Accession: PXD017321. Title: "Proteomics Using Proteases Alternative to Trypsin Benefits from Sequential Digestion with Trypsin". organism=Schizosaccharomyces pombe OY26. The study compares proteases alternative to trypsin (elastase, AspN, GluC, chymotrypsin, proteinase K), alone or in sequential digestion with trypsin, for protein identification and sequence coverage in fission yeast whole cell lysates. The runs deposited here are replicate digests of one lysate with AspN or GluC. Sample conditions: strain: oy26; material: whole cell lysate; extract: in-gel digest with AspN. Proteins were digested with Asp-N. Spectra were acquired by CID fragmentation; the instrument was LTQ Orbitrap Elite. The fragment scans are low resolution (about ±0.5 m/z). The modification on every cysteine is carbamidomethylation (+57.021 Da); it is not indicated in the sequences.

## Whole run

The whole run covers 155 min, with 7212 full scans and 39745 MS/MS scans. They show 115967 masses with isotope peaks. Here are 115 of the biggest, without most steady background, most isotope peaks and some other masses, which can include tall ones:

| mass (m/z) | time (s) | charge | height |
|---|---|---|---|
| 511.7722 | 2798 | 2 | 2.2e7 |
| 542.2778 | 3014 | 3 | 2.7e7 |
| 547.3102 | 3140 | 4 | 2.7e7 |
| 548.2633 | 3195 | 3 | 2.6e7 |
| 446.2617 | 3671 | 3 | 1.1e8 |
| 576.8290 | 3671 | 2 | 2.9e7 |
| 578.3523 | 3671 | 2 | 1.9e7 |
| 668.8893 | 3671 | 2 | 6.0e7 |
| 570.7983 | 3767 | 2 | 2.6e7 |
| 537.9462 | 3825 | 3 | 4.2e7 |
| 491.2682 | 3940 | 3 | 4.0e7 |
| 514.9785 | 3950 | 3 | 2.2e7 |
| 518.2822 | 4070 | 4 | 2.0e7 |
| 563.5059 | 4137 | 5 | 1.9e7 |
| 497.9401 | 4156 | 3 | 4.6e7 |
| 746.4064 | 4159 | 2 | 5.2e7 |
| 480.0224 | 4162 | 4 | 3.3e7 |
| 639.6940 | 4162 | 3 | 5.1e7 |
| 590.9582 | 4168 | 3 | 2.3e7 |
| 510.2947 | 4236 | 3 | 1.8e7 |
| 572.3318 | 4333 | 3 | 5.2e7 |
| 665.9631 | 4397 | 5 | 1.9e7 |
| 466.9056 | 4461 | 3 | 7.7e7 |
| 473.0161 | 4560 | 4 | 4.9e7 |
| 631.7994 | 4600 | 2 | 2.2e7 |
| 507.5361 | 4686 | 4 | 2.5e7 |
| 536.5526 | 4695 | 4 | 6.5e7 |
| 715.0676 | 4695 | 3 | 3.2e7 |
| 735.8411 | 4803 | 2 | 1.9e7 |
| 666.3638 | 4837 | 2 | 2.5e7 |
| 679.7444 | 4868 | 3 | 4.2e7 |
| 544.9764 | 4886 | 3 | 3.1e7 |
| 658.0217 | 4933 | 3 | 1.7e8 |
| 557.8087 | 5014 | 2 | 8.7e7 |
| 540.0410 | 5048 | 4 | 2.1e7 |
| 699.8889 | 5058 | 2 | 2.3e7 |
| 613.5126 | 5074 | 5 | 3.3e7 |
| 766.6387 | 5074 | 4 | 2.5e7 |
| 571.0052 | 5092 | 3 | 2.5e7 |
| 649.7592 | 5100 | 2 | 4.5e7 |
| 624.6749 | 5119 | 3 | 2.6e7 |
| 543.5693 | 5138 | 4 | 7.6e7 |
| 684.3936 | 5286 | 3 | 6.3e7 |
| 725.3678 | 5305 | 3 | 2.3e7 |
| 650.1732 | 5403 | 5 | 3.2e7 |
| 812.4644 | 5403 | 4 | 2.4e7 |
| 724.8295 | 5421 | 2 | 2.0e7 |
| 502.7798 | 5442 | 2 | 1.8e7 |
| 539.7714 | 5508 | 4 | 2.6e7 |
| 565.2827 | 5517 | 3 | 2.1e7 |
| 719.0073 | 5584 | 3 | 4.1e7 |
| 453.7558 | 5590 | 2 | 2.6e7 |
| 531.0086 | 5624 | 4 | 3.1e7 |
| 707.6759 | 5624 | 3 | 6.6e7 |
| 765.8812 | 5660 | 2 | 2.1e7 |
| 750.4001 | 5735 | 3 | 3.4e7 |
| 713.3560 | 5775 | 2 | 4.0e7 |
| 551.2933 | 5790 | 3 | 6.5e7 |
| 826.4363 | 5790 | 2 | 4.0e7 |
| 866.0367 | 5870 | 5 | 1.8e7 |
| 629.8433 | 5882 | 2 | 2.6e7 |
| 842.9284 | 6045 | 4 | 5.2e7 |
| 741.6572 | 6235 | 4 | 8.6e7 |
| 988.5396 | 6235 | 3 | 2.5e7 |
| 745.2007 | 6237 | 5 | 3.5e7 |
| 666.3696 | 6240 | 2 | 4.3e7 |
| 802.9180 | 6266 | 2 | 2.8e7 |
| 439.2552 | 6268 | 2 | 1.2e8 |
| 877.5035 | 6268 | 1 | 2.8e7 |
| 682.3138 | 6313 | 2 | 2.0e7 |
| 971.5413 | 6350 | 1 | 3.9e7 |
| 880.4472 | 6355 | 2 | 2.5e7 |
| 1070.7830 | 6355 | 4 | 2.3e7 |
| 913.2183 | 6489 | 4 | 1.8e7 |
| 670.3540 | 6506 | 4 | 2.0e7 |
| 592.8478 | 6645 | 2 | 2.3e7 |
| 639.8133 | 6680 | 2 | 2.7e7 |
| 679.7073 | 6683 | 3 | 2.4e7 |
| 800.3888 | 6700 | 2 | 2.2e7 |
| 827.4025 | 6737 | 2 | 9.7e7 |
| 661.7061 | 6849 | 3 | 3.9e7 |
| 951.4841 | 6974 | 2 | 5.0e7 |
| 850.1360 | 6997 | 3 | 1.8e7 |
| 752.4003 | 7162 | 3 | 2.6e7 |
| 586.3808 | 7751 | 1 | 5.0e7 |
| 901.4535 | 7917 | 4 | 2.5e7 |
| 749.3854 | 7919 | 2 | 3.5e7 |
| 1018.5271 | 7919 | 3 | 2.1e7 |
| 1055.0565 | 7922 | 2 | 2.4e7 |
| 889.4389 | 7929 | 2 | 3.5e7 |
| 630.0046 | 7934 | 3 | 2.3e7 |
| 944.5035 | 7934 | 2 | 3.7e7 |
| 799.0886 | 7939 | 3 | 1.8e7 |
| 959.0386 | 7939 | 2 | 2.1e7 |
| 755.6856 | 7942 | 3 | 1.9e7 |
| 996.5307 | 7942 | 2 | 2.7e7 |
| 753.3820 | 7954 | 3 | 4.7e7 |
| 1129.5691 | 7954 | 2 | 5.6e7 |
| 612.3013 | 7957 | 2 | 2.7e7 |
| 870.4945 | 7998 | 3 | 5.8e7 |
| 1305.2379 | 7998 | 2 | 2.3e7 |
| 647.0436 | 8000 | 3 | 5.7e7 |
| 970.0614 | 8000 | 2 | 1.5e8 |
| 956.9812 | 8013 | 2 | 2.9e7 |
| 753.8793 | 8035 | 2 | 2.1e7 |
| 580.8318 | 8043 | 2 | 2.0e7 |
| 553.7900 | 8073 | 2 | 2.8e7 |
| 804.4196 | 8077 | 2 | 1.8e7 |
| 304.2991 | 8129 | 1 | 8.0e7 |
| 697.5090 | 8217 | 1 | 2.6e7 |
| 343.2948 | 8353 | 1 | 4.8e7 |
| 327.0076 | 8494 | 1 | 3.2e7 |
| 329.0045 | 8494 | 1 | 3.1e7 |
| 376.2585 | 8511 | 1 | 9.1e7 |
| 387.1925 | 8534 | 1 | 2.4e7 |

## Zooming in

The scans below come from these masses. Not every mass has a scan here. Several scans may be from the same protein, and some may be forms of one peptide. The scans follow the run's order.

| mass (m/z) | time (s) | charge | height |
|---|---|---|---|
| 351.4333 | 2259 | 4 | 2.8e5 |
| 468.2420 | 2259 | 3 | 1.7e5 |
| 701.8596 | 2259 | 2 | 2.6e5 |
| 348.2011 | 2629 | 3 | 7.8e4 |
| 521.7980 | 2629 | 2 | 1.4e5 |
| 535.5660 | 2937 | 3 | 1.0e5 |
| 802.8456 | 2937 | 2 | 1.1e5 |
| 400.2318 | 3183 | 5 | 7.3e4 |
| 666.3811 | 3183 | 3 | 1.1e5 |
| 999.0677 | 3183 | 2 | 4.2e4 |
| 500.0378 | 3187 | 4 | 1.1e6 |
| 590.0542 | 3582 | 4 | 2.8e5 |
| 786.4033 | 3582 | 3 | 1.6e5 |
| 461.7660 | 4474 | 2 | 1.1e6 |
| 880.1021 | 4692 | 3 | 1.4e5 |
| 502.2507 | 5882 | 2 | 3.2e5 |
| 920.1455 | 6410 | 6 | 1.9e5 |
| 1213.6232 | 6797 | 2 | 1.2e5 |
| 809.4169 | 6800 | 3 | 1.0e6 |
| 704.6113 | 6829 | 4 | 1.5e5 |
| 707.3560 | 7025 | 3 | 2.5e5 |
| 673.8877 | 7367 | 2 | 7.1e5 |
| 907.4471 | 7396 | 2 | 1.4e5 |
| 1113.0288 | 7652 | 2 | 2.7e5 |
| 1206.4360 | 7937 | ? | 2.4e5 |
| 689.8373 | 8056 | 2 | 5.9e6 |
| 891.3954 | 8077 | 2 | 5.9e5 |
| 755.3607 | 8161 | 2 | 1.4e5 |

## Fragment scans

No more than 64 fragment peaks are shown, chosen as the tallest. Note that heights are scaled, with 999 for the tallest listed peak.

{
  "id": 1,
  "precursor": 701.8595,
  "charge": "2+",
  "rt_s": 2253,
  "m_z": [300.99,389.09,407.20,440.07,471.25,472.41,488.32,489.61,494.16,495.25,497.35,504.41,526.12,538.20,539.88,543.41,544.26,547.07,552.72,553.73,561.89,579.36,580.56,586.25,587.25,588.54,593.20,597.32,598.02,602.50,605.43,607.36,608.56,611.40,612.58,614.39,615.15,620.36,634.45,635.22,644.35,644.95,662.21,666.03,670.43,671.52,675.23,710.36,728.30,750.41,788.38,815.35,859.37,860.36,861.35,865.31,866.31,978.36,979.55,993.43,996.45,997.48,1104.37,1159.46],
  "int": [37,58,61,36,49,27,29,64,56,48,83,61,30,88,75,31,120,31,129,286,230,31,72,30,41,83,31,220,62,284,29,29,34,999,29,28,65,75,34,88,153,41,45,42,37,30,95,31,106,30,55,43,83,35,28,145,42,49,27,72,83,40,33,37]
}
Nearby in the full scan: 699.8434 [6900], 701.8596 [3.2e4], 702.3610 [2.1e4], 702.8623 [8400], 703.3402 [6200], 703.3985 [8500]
Assignments:
y(4)+ 538.20
y(5)+ +H 675.23
y(6)+ +L 788.38
y(7)+ +A 859.37
y(8)+ +H 996.45
y(9)+ +Y 1159.46
y(10)++ +K 644.35
b(3)+ +DKY 407.20
b(4)+ +H 544.26
b(5)+ +A 615.15
b(6)+ +L 728.30
b(7)+ +H 865.31
b(8)+ +K 993.43
b(8)++ 497.35
b(9)++ +E 561.89
b(10)++ +V 611.40
y(8)-H2O+ 978.36
y(10)-H2O++ 635.22
b(3)-H2O+ 389.09
b(4)-H2O+ 526.12
b(5)-H2O+ 597.32
b(6)-H2O+ 710.36
a(5)+ 587.25
y(7)+ iso1 860.36
b(7)+ iso1 866.31
y(8)-H2O+ iso1 979.55
y(8)+ iso1 997.48
ID: DKYHALHKEVY
Assignment confidence: 99%
Source protein: Probable methionine--tRNA ligase, cytoplasmic (rar1, Q9UUF2)

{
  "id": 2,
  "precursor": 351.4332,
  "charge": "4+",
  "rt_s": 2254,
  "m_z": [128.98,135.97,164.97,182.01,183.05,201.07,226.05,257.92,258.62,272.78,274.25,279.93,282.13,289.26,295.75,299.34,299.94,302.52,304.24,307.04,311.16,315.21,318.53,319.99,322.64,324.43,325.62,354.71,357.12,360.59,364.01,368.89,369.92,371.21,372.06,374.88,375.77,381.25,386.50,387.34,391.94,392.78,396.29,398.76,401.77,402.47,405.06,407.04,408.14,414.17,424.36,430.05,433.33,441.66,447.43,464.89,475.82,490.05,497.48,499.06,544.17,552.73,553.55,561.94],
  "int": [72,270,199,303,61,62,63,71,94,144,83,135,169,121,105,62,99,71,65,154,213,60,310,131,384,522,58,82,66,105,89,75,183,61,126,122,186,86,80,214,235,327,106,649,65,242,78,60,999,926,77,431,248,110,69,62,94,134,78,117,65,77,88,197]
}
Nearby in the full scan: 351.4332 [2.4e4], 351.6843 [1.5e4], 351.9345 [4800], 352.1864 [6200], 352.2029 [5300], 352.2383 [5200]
The same neutral mass as scan 1, at another charge and at about the same time. Recurring here: that scan's b(3)+, b(4)+, b(8)++ and b(9)++.
Assignments:
y(1)+ +Y 182.01
y(8)++ 499.06
b(3)+ +DKY 407.04
b(4)+ +H 544.17
b(4)++ 272.78
b(7)++ +ALH 433.33
b(8)++ +K 497.48
b(9)++ +E 561.94
b(10)+++ +V 408.14
y(10)+++ or y(7)++ 430.05
imm(Y) 135.97
ID: DKYHALHKEVY
Assignment confidence: 99%
Source protein: Probable methionine--tRNA ligase, cytoplasmic (rar1, Q9UUF2)

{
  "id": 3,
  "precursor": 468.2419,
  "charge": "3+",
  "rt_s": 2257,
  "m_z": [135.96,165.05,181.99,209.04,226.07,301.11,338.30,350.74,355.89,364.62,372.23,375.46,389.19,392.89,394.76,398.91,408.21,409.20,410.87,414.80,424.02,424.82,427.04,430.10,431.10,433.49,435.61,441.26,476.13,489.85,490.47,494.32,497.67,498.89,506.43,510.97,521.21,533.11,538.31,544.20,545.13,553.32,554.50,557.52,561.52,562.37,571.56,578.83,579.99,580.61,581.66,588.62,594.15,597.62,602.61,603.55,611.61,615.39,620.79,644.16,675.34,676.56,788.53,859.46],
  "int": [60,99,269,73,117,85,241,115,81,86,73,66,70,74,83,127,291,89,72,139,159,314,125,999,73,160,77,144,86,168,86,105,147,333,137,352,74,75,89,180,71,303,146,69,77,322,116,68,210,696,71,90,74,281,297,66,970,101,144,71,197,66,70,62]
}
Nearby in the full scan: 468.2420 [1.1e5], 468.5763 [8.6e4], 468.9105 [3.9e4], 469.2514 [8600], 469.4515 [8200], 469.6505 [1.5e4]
Same neutral mass as scan 2, at another charge and at about the same time. Shared peaks include scan 2's b(4)+, b(7)++, b(8)++, y(1)+ and y(8)++.
Assignments:
y(1)+ +Y 181.99
y(4)+ +KEV 538.31
y(5)+ +H 675.34
y(5)++ 338.30
y(6)+ +L 788.53
y(6)++ 394.76
y(7)+ +A 859.46
y(8)++ +H 498.89
y(9)++ +Y 580.61
y(10)++ +K 644.16
b(4)+ 544.20
b(5)+ +A 615.39
b(6)++ +L 364.62
b(7)++ +H 433.49
b(8)++ +K 497.67
b(10)++ +EV 611.61
y(4)-NH3+ 521.21
b(3)-H2O+ 389.19
b(6)-H2O++ 355.89
b(2)-H2O+ or y(5)+++ 226.07
y(7)++ or y(10)+++ 430.10
imm(Y) 135.96
b(4)+ iso1 545.13
ID: DKYHALHKEVY
Assignment confidence: 99%
Source protein: Probable methionine--tRNA ligase, cytoplasmic (rar1, Q9UUF2)

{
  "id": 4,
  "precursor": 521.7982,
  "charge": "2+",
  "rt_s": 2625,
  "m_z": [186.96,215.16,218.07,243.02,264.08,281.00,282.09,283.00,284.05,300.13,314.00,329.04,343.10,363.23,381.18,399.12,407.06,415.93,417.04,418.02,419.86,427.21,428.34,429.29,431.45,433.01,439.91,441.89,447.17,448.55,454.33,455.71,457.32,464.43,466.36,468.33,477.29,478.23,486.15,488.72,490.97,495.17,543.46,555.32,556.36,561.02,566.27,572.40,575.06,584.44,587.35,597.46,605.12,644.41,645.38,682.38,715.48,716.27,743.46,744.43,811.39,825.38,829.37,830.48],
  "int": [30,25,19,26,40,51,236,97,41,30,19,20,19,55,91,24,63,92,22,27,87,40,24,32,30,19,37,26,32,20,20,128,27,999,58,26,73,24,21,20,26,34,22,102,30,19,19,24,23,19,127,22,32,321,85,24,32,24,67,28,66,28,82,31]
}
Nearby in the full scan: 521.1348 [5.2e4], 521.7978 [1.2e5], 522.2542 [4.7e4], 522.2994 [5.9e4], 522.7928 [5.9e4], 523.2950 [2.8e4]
Assignments:
y(2)+ +KA 218.07
y(6)+ 587.35
y(7)+ +G 644.41
y(8)+ +V 743.46
y(9)++ +S 415.93
y(10)++ +P 464.43
b(3)+ +DPS 300.13
b(4)+ +V 399.12
b(9)+ 825.38
b(3)-H2O+ 282.09
b(4)-H2O+ 381.18
b(7)-H2O+ 566.27
y(7)+ iso1 645.38
y(8)+ iso1 744.43
ID: DPSVGAGKLKA
Assignment confidence: 99%
Source protein: Probable methionine--tRNA ligase, cytoplasmic (rar1, Q9UUF2)

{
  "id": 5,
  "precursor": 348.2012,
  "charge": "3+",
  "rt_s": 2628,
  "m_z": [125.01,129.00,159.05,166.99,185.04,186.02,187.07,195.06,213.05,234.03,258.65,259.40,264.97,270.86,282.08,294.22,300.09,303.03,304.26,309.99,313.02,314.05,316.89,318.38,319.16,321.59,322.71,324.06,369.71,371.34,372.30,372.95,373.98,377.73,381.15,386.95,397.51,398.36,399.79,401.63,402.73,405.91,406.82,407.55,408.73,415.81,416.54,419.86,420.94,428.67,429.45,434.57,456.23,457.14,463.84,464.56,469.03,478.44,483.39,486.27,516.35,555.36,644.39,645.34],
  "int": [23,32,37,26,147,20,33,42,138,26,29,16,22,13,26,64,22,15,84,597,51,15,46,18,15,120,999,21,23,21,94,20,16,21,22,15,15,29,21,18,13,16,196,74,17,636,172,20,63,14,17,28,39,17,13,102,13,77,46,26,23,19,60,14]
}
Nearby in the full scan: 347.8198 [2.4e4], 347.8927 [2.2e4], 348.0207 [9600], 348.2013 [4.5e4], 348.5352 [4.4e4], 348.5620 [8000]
Same neutral mass as scan 4, at another charge and at about the same time. The peaks in common include scan 4's b(3)+, y(7)+, y(9)++ and y(10)++.
Assignments:
y(5)+ 516.35
y(5)++ 258.65
y(6)++ +A 294.22
y(7)+ +G 644.39
y(7)++ 322.71
y(8)++ +V 372.30
y(9)++ +S 415.81
y(10)++ +P 464.56
y(10)+++ 309.99
b(2)+ +DP 213.05
b(3)+ +S 300.09
b(5)+ +VG 456.23
y(9)-H2O++ 406.82
b(2)-H2O+ 195.06
b(3)-H2O+ 282.08
b(4)-H2O+ 381.15
a(2)+ 185.04
y(7)+ iso1 645.34
ID: DPSVGAGKLKA
Assignment confidence: 99%
Source protein: Probable methionine--tRNA ligase, cytoplasmic (rar1, Q9UUF2)

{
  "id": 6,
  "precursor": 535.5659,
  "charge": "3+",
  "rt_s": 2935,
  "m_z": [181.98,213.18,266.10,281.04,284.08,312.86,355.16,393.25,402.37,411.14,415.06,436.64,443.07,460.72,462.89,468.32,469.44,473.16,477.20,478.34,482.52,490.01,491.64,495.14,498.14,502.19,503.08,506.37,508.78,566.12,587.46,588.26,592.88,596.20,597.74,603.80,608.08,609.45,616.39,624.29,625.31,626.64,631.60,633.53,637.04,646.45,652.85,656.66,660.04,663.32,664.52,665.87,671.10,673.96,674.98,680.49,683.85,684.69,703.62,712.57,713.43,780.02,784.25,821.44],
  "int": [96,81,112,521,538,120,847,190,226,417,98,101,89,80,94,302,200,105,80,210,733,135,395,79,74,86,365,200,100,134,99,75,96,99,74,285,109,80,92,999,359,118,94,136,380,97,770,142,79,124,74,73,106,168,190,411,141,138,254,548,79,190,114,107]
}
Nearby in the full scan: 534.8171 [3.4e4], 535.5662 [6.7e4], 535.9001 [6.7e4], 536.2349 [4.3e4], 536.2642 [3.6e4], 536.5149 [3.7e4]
Assignments:
y(1)+ +Y 181.98
y(5)+ 624.29
y(5)++ 312.86
y(6)+ +C 784.25
y(7)++ +T 443.07
b(5)+ 663.32
b(7)+ +GT 821.44
b(7)++ 411.14
b(8)++ +C 491.64
b(10)++ +PK 603.80
b(11)++ +C 683.85
b(12)++ +G 712.57
b(7)-H2O++ 402.37
b(11)-H2O++ 674.98
y(5)+ iso1 625.31
ID: DRYVEGTCPKCGY
Assignment confidence: 99%
Source protein: Probable methionine--tRNA ligase, cytoplasmic (rar1, Q9UUF2)

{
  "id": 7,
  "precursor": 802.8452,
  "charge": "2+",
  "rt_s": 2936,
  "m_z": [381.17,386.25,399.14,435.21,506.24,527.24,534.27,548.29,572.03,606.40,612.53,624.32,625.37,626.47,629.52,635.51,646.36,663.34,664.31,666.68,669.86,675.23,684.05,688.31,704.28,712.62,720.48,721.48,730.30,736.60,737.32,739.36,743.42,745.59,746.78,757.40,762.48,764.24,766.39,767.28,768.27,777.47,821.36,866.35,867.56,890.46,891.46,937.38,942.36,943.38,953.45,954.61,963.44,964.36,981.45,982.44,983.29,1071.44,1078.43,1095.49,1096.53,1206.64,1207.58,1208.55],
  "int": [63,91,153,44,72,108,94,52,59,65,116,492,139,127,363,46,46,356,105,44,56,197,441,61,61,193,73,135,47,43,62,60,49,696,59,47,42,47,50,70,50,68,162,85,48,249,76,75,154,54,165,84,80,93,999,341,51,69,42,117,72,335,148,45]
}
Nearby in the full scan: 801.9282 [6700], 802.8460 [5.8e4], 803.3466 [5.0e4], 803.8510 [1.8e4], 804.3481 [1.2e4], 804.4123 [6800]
The same neutral mass as scan 6, in a different charge state and at about the same time. The peaks in common include scan 6's b(5)+, b(7)+, b(11)++, b(12)++ and y(5)+.
Assignments:
y(3)+ +CGY 399.14
y(4)+ +K 527.24
y(5)+ +P 624.32
y(8)+ +GTC 942.36
y(9)+ +E 1071.44
y(12)++ +RYV 745.59
b(3)+ +DRY 435.21
b(4)+ +V 534.27
b(5)+ +E 663.34
b(6)+ +G 720.48
b(7)+ +T 821.36
b(8)+ +C 981.45
b(9)+ +P 1078.43
b(10)+ +K 1206.64
b(11)++ +C 684.05
b(12)++ +G 712.62
y(3)-H2O+ 381.17
y(6)-NH3+ 767.28
b(5)-NH3+ 646.36
b(8)-H2O+ 963.44
b(8)-NH3+ 964.36
a(4)+ 506.24
a(8)+ 953.45
y(5)+ iso1 625.37
b(5)+ iso1 664.31
y(8)+ iso1 943.38
b(8)+ iso1 982.44
b(10)+ iso1 1207.58
ID: DRYVEGTCPKCGY
Assignment confidence: 99%
Source protein: Probable methionine--tRNA ligase, cytoplasmic (rar1, Q9UUF2)

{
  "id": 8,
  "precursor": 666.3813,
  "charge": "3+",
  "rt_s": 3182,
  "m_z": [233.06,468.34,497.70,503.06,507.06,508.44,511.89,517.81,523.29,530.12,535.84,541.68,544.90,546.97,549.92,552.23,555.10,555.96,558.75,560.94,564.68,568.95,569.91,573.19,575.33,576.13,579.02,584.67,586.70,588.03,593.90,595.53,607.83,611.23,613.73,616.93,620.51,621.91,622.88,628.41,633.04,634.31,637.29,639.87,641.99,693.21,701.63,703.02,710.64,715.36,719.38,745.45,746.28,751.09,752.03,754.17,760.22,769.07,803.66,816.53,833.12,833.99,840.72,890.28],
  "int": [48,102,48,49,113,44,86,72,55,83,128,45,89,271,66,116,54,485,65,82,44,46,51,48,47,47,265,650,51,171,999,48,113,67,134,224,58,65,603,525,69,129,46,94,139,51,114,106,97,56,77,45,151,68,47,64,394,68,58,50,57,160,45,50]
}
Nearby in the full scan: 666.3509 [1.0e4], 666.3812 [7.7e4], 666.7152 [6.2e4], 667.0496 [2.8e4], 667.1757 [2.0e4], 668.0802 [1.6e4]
Assignments:
y(6)+ 715.36
y(16)+++ 628.41
b(11)++ 641.99
b(12)++ +H 710.64
b(13)++ +V 760.22
b(13)+++ 507.06
b(14)+++ +F 555.96
b(15)+++ +L 593.90
b(16)+++ +S 622.88
b(5)-H2O+ 523.29
b(12)-H2O++ 701.63
ID: DRATPVKRETKHVFLSL
Assignment confidence: 90%
Source protein: Probable methionine--tRNA ligase, cytoplasmic (rar1, Q9UUF2)

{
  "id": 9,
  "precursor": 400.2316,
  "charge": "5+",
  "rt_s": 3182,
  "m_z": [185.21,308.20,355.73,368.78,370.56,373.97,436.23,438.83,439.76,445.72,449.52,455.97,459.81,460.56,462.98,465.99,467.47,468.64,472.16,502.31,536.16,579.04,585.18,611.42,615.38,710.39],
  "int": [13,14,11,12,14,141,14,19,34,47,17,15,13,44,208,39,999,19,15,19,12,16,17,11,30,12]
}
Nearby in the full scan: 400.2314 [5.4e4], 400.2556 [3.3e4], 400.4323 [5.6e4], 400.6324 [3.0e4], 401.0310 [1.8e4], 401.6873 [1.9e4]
Assignments:
y(10)++ 615.38
b(8)++ 462.98
ID: DRATPVKRETKHVFLSL
Assignment confidence: 60%
Source protein: Probable methionine--tRNA ligase, cytoplasmic (rar1, Q9UUF2), if the peptide is right

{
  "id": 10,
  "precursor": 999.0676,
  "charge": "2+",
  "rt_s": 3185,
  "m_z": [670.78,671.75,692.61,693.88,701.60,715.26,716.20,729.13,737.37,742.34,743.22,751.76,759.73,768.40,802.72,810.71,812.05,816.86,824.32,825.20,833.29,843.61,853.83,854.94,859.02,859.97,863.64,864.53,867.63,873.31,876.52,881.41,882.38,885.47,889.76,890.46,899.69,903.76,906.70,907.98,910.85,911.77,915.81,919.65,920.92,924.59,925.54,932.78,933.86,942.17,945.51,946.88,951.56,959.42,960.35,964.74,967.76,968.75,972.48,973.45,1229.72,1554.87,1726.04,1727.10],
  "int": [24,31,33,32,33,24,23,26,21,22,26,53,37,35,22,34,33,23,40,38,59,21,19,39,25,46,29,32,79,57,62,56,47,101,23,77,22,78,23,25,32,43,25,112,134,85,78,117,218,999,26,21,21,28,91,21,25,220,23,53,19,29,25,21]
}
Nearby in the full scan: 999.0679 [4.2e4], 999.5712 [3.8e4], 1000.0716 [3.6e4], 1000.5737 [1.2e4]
Assignments:
y(7)+ 843.61
y(10)+ +RET 1229.72
y(15)+ 1726.04
b(7)+ 768.40
b(8)+ +R 924.59
b(16)++ 933.86
y(16)-H2O++ 932.78
y(15)+ iso1 1727.10
ID: DRATPVKRETKHVFLSL
Assignment confidence: 99%
Source protein: Probable methionine--tRNA ligase, cytoplasmic (rar1, Q9UUF2)

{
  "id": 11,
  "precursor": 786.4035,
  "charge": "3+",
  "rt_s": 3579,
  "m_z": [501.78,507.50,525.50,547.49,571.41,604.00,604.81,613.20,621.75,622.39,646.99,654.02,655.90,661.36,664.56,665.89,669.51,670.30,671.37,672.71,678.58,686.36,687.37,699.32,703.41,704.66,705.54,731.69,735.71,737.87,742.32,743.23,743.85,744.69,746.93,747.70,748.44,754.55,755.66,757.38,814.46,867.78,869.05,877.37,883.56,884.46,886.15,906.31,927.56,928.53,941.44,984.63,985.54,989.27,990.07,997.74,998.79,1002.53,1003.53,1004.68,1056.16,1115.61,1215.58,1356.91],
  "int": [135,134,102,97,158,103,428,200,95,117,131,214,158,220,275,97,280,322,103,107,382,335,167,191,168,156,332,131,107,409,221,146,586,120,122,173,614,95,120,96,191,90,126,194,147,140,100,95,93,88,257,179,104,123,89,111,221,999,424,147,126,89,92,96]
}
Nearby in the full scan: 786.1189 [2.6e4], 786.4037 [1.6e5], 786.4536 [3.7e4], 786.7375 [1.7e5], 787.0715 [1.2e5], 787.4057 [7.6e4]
Assignments:
y(9)+ 1002.53
y(10)+ +L 1115.61
y(19)+++ 705.54
y(20)+++ +E 748.44
b(6)+ 686.36
b(7)+ +K 814.46
b(11)++ 621.75
b(12)++ +L 678.58
b(16)++ 877.37
b(17)++ +K 941.44
b(6)+ iso1 687.37
y(9)+ iso1 1003.53
ID: DEARTLKNQGELPETAKINET
Assignment confidence: 99%
Source protein: Eukaryotic translation initiation factor 1A (tif11, P55877)

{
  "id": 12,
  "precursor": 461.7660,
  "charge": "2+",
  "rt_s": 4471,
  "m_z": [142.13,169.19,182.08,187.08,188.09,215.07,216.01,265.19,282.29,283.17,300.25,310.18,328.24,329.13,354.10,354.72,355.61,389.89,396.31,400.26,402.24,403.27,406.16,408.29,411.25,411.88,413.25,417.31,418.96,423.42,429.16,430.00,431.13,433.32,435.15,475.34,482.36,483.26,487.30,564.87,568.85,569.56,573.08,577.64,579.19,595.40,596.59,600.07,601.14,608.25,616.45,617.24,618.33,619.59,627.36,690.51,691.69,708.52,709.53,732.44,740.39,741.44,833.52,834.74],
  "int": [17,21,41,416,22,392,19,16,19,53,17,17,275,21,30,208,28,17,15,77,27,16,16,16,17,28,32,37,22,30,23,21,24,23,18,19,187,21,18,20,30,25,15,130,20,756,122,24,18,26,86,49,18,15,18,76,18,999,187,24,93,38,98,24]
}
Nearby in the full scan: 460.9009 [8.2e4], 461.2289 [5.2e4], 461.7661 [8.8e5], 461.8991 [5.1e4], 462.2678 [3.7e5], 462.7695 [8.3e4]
Assignments:
y(3)+ +YTA 354.10
y(4)+ +K 482.36
y(5)+ +L 595.40
y(6)+ +I 708.52
y(6)++ 354.72
b(2)+ +DV 215.07
b(3)+ +I 328.24
b(6)+ +LKY 732.44
b(7)+ +T 833.52
y(6)-H2O+ 690.51
b(4)-H2O+ 423.42
a(2)+ 187.08
y(4)+ iso1 483.26
y(5)+ iso1 596.59
y(6)-H2O+ iso1 691.69
y(6)+ iso1 709.53
ID: DVILKYTA
Assignment confidence: 99%
Source protein: Eukaryotic translation initiation factor 1A (tif11, P55877)

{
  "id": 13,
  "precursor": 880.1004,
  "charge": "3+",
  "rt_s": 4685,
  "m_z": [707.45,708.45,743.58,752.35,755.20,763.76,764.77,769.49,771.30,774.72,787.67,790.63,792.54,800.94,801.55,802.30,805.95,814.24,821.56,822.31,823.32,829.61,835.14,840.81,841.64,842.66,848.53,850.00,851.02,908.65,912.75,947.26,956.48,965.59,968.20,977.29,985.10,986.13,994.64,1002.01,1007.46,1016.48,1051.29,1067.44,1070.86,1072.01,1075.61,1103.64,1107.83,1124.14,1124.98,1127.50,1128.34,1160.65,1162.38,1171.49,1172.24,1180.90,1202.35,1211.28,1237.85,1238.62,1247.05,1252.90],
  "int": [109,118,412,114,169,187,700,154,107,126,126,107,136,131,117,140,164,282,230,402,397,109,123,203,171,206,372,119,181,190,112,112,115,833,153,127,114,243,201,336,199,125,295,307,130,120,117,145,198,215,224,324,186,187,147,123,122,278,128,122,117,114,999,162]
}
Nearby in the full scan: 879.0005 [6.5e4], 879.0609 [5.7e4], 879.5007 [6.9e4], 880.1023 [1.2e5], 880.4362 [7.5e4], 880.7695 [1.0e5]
Assignments:
y(21)++ 1124.14
y(22)++ +L 1180.90
b(8)+ 956.48
b(20)++ 1103.64
b(21)++ +N 1160.65
b(22)++ +T 1211.28
b(23)++ +A 1247.05
y(20)++ or b(9)-NH3+ 1067.44
ID: DYLNYETGKFSKSRGVGVFGNTAQ
Assignment confidence: 75%
Source protein: Probable methionine--tRNA ligase, cytoplasmic (rar1, Q9UUF2), if the peptide is right

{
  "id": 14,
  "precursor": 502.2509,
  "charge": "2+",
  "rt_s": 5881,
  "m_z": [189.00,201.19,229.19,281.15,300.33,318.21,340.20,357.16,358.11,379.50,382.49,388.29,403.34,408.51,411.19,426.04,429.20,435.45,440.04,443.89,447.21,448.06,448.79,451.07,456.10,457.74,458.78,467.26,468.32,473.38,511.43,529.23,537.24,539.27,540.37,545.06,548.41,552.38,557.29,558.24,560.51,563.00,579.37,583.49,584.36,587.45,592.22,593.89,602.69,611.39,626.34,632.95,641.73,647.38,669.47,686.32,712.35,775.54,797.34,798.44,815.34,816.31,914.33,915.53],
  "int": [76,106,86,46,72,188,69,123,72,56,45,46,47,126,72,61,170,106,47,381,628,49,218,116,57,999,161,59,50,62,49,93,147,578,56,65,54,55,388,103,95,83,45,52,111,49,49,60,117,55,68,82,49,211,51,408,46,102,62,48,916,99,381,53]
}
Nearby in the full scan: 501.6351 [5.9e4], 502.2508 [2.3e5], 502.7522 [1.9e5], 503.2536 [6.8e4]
Assignments:
y(2)+ +VA 189.00
y(3)+ +E 318.21
y(4)+ +E 447.21
y(6)+ +SI 647.38
b(2)+ +DL 229.19
b(3)+ +Q 357.16
b(5)+ +SI 557.29
b(6)+ +E 686.32
b(7)+ +E 815.34
b(8)+ +V 914.33
y(4)-H2O+ 429.20
b(3)-NH3+ 340.20
b(5)-H2O+ 539.27
b(7)-H2O+ 797.34
a(2)+ 201.19
y(4)+ iso1 448.06
b(5)+ iso1 558.24
b(7)+ iso1 816.31
ID: DLQSIEEVA
Assignment confidence: 99%
Source protein: Actin-depolymerizing factor gmf1 (gmf1, O13808)

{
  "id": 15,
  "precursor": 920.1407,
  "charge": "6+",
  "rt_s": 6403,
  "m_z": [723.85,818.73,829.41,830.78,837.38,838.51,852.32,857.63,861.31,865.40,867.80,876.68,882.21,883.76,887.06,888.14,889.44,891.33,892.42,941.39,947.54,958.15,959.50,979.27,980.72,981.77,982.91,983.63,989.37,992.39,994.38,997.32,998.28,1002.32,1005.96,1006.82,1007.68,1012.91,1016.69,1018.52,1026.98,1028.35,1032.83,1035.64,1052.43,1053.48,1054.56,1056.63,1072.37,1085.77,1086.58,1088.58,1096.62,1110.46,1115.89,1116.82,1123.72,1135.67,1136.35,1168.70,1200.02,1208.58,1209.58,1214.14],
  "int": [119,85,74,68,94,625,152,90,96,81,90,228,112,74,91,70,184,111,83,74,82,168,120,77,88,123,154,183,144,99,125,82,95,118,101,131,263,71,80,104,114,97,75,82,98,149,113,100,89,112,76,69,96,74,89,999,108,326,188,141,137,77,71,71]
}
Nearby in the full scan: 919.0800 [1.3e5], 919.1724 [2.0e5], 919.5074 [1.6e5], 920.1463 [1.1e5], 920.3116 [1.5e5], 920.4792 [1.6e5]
Assignments: no assignments
ID: no peptide assigned

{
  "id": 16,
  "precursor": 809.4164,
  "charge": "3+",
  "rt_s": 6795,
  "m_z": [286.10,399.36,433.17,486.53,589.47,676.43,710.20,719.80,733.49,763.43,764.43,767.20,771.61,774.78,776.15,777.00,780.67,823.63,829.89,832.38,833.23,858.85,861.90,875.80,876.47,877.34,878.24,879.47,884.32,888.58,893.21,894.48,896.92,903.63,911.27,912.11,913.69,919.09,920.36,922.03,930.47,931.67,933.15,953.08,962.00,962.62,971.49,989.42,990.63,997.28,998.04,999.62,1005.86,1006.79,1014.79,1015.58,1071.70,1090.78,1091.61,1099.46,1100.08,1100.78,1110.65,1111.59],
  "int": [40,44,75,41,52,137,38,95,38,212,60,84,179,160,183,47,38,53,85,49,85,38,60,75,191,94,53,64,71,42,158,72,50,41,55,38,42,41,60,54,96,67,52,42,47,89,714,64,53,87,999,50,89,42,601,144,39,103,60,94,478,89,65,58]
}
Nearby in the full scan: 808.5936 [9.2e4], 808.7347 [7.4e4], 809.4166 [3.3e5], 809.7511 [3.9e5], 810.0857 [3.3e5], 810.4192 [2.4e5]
Assignments:
y(4)+ 433.17
y(5)+ +R 589.47
y(6)+ +S 676.43
y(7)+ +S 763.43
y(8)+ +L 876.47
y(13)++ 829.89
y(16)++ +PSV 971.49
y(17)++ +S 1014.79
y(19)++ +GL 1099.46
b(3)+ +DIG 286.10
b(4)+ +L 399.36
b(12)++ 719.80
b(13)++ +L 776.15
b(19)++ 1110.65
b(20)+++ +T 774.78
y(19)-H2O++ 1090.78
b(13)-H2O++ 767.20
y(7)+ iso1 764.43
y(8)+ iso1 877.34
ID: DIGLSPSVWRYYLLSSRPETS
Assignment confidence: 99%
Source protein: Probable methionine--tRNA ligase, cytoplasmic (rar1, Q9UUF2)

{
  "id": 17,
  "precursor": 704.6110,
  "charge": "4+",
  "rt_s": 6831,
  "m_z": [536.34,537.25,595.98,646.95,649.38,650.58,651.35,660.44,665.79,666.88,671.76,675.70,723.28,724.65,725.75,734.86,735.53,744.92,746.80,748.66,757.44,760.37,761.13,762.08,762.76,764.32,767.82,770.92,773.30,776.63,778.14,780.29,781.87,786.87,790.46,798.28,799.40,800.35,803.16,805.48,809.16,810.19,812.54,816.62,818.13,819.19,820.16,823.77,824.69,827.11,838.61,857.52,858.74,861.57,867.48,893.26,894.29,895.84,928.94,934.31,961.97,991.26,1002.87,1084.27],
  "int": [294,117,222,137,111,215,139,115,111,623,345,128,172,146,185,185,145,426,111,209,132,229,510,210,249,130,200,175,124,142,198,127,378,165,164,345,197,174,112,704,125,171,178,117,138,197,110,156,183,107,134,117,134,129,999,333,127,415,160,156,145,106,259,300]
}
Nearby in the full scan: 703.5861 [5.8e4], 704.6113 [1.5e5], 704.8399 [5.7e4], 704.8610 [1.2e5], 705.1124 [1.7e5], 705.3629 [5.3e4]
Assignments:
y(4)+ 536.34
y(5)+ +L 649.38
y(6)+ +Y 812.54
y(15)++ 893.26
y(21)+++ 867.48
b(18)++ 1084.27
b(19)+++ +L 761.13
b(22)+++ +FTR 895.84
b(6)+ or y(20)+++ 805.48
y(4)+ iso1 537.25
ID: DTWELCLLPGHRIGEPEYLFTRI
Assignment confidence: 98%
Source protein: Probable methionine--tRNA ligase, cytoplasmic (rar1, Q9UUF2)

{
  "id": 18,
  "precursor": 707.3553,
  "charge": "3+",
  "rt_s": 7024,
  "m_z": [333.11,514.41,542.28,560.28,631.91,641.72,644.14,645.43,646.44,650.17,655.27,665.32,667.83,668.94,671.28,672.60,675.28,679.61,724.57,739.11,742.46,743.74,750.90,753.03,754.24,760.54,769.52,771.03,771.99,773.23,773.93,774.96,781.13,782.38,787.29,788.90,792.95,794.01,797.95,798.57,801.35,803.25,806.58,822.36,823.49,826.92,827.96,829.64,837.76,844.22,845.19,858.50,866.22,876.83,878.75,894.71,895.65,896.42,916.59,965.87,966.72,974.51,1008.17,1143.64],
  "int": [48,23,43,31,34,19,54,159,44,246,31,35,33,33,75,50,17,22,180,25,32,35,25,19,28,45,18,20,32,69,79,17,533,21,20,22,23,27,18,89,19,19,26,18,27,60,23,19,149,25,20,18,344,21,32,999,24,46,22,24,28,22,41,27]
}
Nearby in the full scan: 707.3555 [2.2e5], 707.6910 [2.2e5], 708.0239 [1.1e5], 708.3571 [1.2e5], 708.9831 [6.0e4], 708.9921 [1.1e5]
Assignments:
y(5)+ 645.43
y(6)+ +D 760.54
y(10)++ 631.91
y(12)++ +NA 724.57
y(13)++ +L 781.13
y(14)++ +L 837.76
y(15)++ +G 866.22
y(16)++ +G 894.71
y(17)++ +C 974.51
y(17)+++ 650.17
b(3)+ +DGC 333.11
b(6)+ +GGL 560.28
b(8)+ +LN 787.29
b(9)+ +A 858.50
y(6)-H2O+ 742.46
b(6)-H2O+ 542.28
y(5)+ iso1 646.44
ID: DGCGGLLNAFELIDPKCKL
Assignment confidence: 99%
Source protein: Probable methionine--tRNA ligase, cytoplasmic (rar1, Q9UUF2)

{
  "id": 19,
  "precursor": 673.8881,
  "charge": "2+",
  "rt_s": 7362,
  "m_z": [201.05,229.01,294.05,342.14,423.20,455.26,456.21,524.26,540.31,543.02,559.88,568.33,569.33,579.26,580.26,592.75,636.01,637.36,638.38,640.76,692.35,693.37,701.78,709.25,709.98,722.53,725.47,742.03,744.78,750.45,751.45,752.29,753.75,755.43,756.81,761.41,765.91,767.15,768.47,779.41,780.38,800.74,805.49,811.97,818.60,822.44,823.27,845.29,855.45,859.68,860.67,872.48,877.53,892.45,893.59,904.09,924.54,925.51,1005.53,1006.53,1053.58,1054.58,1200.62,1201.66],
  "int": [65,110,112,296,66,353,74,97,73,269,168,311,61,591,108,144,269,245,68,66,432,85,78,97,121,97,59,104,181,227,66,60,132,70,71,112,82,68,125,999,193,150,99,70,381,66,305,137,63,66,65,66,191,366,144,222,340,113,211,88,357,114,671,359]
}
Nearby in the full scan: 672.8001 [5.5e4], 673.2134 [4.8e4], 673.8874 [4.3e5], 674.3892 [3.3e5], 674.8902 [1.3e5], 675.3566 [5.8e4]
Assignments:
y(2)+ +FQ 294.05
y(3)+ +E 423.20
y(4)+ +R 579.26
y(5)+ +L 692.35
y(6)+ +S 779.41
y(7)+ +L 892.45
y(8)+ +L 1005.53
y(9)++ +I 559.88
b(2)+ +DI 229.01
b(3)+ +I 342.14
b(4)+ +L 455.26
b(5)+ +L 568.33
b(7)+ +SL 768.47
b(8)+ +R 924.54
b(9)+ +E 1053.58
b(10)+ +F 1200.62
y(6)-H2O+ 761.41
b(6)-H2O+ 637.36
b(7)-H2O+ 750.45
a(2)+ 201.05
a(5)+ 540.31
b(4)+ iso1 456.21
b(5)+ iso1 569.33
y(4)+ iso1 580.26
y(5)+ iso1 693.37
y(6)+ iso1 780.38
y(7)+ iso1 893.59
b(8)+ iso1 925.51
y(8)+ iso1 1006.53
b(9)+ iso1 1054.58
b(10)+ iso1 1201.66
ID: DIILLSLREFQ
Assignment confidence: 99%
Source protein: Eukaryotic translation initiation factor 1A (tif11, P55877)

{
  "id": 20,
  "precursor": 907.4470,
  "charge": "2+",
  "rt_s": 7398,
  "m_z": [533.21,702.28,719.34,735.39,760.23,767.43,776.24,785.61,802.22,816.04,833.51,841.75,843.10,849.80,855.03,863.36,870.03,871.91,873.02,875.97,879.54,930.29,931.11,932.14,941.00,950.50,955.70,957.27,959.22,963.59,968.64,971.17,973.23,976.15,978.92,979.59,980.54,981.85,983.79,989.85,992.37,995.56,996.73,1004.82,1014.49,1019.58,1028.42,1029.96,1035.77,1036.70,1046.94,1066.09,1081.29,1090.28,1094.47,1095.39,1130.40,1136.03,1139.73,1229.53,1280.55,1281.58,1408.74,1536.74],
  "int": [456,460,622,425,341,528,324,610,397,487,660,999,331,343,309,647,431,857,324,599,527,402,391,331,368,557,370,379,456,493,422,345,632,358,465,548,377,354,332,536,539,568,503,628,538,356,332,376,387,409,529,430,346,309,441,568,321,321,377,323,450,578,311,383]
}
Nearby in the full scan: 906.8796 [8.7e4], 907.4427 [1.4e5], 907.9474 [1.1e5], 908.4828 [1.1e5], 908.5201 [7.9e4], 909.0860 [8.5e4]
Assignments:
y(4)+ 533.21
y(5)+ +W 719.34
y(7)+ +LY 995.56
y(9)+ +SF 1229.53
b(10)+ 1094.47
b(11)+ +W 1280.55
b(12)+ +K 1408.74
b(13)+ +Q 1536.74
ID: DANAIVSFLYWKQEE via the M+1 peak
Assignment confidence: 99%
Source protein: Probable methionine--tRNA ligase, cytoplasmic (rar1, Q9UUF2)

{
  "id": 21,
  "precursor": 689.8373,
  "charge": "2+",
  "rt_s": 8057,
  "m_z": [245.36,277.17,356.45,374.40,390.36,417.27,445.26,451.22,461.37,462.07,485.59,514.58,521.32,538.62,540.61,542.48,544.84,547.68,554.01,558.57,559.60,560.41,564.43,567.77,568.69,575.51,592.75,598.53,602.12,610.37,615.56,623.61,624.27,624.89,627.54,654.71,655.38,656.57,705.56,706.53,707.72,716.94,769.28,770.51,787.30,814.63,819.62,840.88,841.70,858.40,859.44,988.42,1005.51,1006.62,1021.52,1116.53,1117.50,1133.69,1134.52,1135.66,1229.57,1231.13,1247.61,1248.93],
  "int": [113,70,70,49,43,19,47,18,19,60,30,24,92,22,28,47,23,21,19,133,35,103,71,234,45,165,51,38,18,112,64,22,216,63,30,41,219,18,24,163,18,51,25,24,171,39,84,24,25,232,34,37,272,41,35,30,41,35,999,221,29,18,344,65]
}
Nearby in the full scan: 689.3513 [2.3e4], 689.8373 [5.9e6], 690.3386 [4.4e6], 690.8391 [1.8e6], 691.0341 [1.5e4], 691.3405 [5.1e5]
Against scan 18, this peptide measures about 741.38 Da lighter. Recurring here: that scan's b(6)+, b(8)+ and b(9)+.
Assignments:
y(2)+ +LI 245.36
y(3)+ +E 374.40
y(4)+ +F 521.32
y(6)+ +NA 706.53
y(7)+ +L 819.62
b(6)+ 560.41
b(8)+ +LN 787.30
b(9)+ +A 858.40
b(10)+ +F 1005.51
b(11)+ +E 1134.52
b(12)+ +L 1247.61
b(7)-H2O+ 655.38
b(8)-H2O+ 769.28
b(10)-NH3+ 988.42
b(11)-H2O+ 1116.53
b(11)-NH3+ 1117.50
b(12)-H2O+ 1229.57
b(7)-H2O+ iso1 656.57
y(6)+ iso1 707.72
b(9)+ iso1 859.44
b(10)+ iso1 1006.62
b(11)+ iso1 1135.66
ID: DGCGGLLNAFELI
Assignment confidence: 99%
Source protein: Probable methionine--tRNA ligase, cytoplasmic (rar1, Q9UUF2)

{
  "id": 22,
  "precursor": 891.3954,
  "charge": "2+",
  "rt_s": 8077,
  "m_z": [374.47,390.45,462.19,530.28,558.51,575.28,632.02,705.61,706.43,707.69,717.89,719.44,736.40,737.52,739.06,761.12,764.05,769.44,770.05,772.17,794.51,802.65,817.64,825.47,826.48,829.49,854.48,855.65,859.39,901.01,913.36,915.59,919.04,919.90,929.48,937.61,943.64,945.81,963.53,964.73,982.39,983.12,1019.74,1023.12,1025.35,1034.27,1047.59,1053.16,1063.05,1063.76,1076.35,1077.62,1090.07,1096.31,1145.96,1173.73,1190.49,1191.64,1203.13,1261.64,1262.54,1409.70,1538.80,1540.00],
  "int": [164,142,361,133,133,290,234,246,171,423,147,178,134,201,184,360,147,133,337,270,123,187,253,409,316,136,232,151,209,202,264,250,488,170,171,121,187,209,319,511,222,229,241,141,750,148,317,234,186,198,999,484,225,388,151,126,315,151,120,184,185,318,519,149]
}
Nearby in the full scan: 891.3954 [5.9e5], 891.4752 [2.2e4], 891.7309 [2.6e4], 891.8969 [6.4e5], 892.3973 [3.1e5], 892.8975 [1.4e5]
Compared with scan 21, this peptide measures about 403.12 Da heavier. Recurring here: that scan's y(3)+. Shifted by that mass: that scan's b(6)+ to 963.53 (b(9)+ here), b(8)+ to 1190.49 (b(11)+ here), b(9)+ to 1261.64 (b(12)+ here).
Assignments:
y(3)+ +ELI 374.47
y(14)+ 1538.80
b(6)+ 736.40
b(9)+ +GGL 963.53
b(10)+ +L 1076.35
b(11)+ +N 1190.49
b(12)+ +A 1261.64
y(8)-NH3+ 915.59
b(11)+ iso1 1191.64
y(14)+ iso1 1540.00
ID: DQCDGCGGLLNAFELI
Assignment confidence: 90%
Source protein: Probable methionine--tRNA ligase, cytoplasmic (rar1, Q9UUF2)

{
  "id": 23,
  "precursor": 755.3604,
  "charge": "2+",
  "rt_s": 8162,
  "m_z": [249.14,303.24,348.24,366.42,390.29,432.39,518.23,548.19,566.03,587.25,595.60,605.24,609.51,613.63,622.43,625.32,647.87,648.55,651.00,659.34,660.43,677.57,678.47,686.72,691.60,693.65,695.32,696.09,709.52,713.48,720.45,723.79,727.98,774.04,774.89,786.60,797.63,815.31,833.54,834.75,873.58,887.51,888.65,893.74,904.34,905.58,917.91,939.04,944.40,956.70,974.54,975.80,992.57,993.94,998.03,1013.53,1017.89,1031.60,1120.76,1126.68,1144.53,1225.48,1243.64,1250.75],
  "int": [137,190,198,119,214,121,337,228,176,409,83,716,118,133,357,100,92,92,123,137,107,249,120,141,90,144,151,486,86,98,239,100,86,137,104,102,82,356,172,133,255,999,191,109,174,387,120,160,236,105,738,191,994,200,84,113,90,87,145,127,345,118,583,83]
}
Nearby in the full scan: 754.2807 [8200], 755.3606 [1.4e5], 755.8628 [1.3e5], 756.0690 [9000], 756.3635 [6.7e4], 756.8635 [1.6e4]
Assignments:
y(6)+ 695.32
y(8)+ +PI 905.58
y(9)+ +S 992.57
y(10)+ +Q 1120.76
b(2)+ +[+42.0106]-ME 303.24
b(3)+ +S 390.29
b(4)+ +Q 518.23
b(5)+ +S 605.24
b(7)+ +PI 815.31
b(8)+ +E 944.40
b(9)+ +S 1031.60
b(10)+ +I 1144.53
b(11)+ +V 1243.64
y(2)-H2O+ 249.14
y(3)-H2O+ 348.24
b(5)-H2O+ 587.25
b(9)-H2O+ 1013.53
ID: [+42.0106]-MESQSPIESIVFT
Assignment confidence: 99%
Source protein: Homoserine O-acetyltransferase (met6, O60062)

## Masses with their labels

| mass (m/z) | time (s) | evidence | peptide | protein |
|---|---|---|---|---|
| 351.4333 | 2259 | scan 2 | DKYHALHKEVY | rar1 |
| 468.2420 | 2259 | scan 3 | DKYHALHKEVY | rar1 |
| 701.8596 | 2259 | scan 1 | DKYHALHKEVY | rar1 |
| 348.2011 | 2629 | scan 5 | DPSVGAGKLKA | rar1 |
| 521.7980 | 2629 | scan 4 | DPSVGAGKLKA | rar1 |
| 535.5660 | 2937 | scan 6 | DRYVEGTCPKCGY | rar1 |
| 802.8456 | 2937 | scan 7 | DRYVEGTCPKCGY | rar1 |
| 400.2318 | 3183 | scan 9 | DRATPVKRETKHVFLSL (uncertain) | rar1, if the peptide is right |
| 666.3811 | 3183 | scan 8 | DRATPVKRETKHVFLSL | rar1 |
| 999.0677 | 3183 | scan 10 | DRATPVKRETKHVFLSL | rar1 |
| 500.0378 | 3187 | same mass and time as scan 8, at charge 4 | DRATPVKRETKHVFLSL | rar1 |
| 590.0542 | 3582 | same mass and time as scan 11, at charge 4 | DEARTLKNQGELPETAKINET | tif11 |
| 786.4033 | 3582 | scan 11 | DEARTLKNQGELPETAKINET | tif11 |
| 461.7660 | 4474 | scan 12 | DVILKYTA | tif11 |
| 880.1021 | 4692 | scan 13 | DYLNYETGKFSKSRGVGVFGNTAQ (uncertain) | rar1, if the peptide is right |
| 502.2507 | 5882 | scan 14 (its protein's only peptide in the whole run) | DLQSIEEVA | gmf1 (rests on one peptide) |
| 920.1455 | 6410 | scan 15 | unlabelled | - |
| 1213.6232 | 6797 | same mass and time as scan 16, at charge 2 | DIGLSPSVWRYYLLSSRPETS | rar1 |
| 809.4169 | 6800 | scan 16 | DIGLSPSVWRYYLLSSRPETS | rar1 |
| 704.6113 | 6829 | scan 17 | DTWELCLLPGHRIGEPEYLFTRI | rar1 |
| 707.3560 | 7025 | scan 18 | DGCGGLLNAFELIDPKCKL | rar1 |
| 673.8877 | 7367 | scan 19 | DIILLSLREFQ | tif11 |
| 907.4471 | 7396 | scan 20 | DANAIVSFLYWKQEE via the M+1 peak | rar1 |
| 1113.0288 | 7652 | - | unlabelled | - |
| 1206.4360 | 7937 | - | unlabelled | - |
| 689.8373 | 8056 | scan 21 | DGCGGLLNAFELI | rar1 |
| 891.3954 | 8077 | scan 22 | DQCDGCGGLLNAFELI | rar1 |
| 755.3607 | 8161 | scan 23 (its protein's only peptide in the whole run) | [+42.0106]-MESQSPIESIVFT | met6 (rests on one peptide) |

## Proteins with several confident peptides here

- Scans 1, 2, 3, 4, 5, 6, 7, 8, 10, 16, 17, 18, 20, 21 and 22: 10 peptides of Probable methionine--tRNA ligase, cytoplasmic (rar1, Q9UUF2). These scans cover residues 60-74, 292-302, 356-368, 374-412, 567-587, 633-643 and 742-764 of its 782 residues. Scans 9 and 13 may belong here too.
- Scans 11, 12 and 19: 3 peptides of Eukaryotic translation initiation factor 1A (tif11, P55877). These scans cover residues 75-85 and 90-118 of its 138 residues.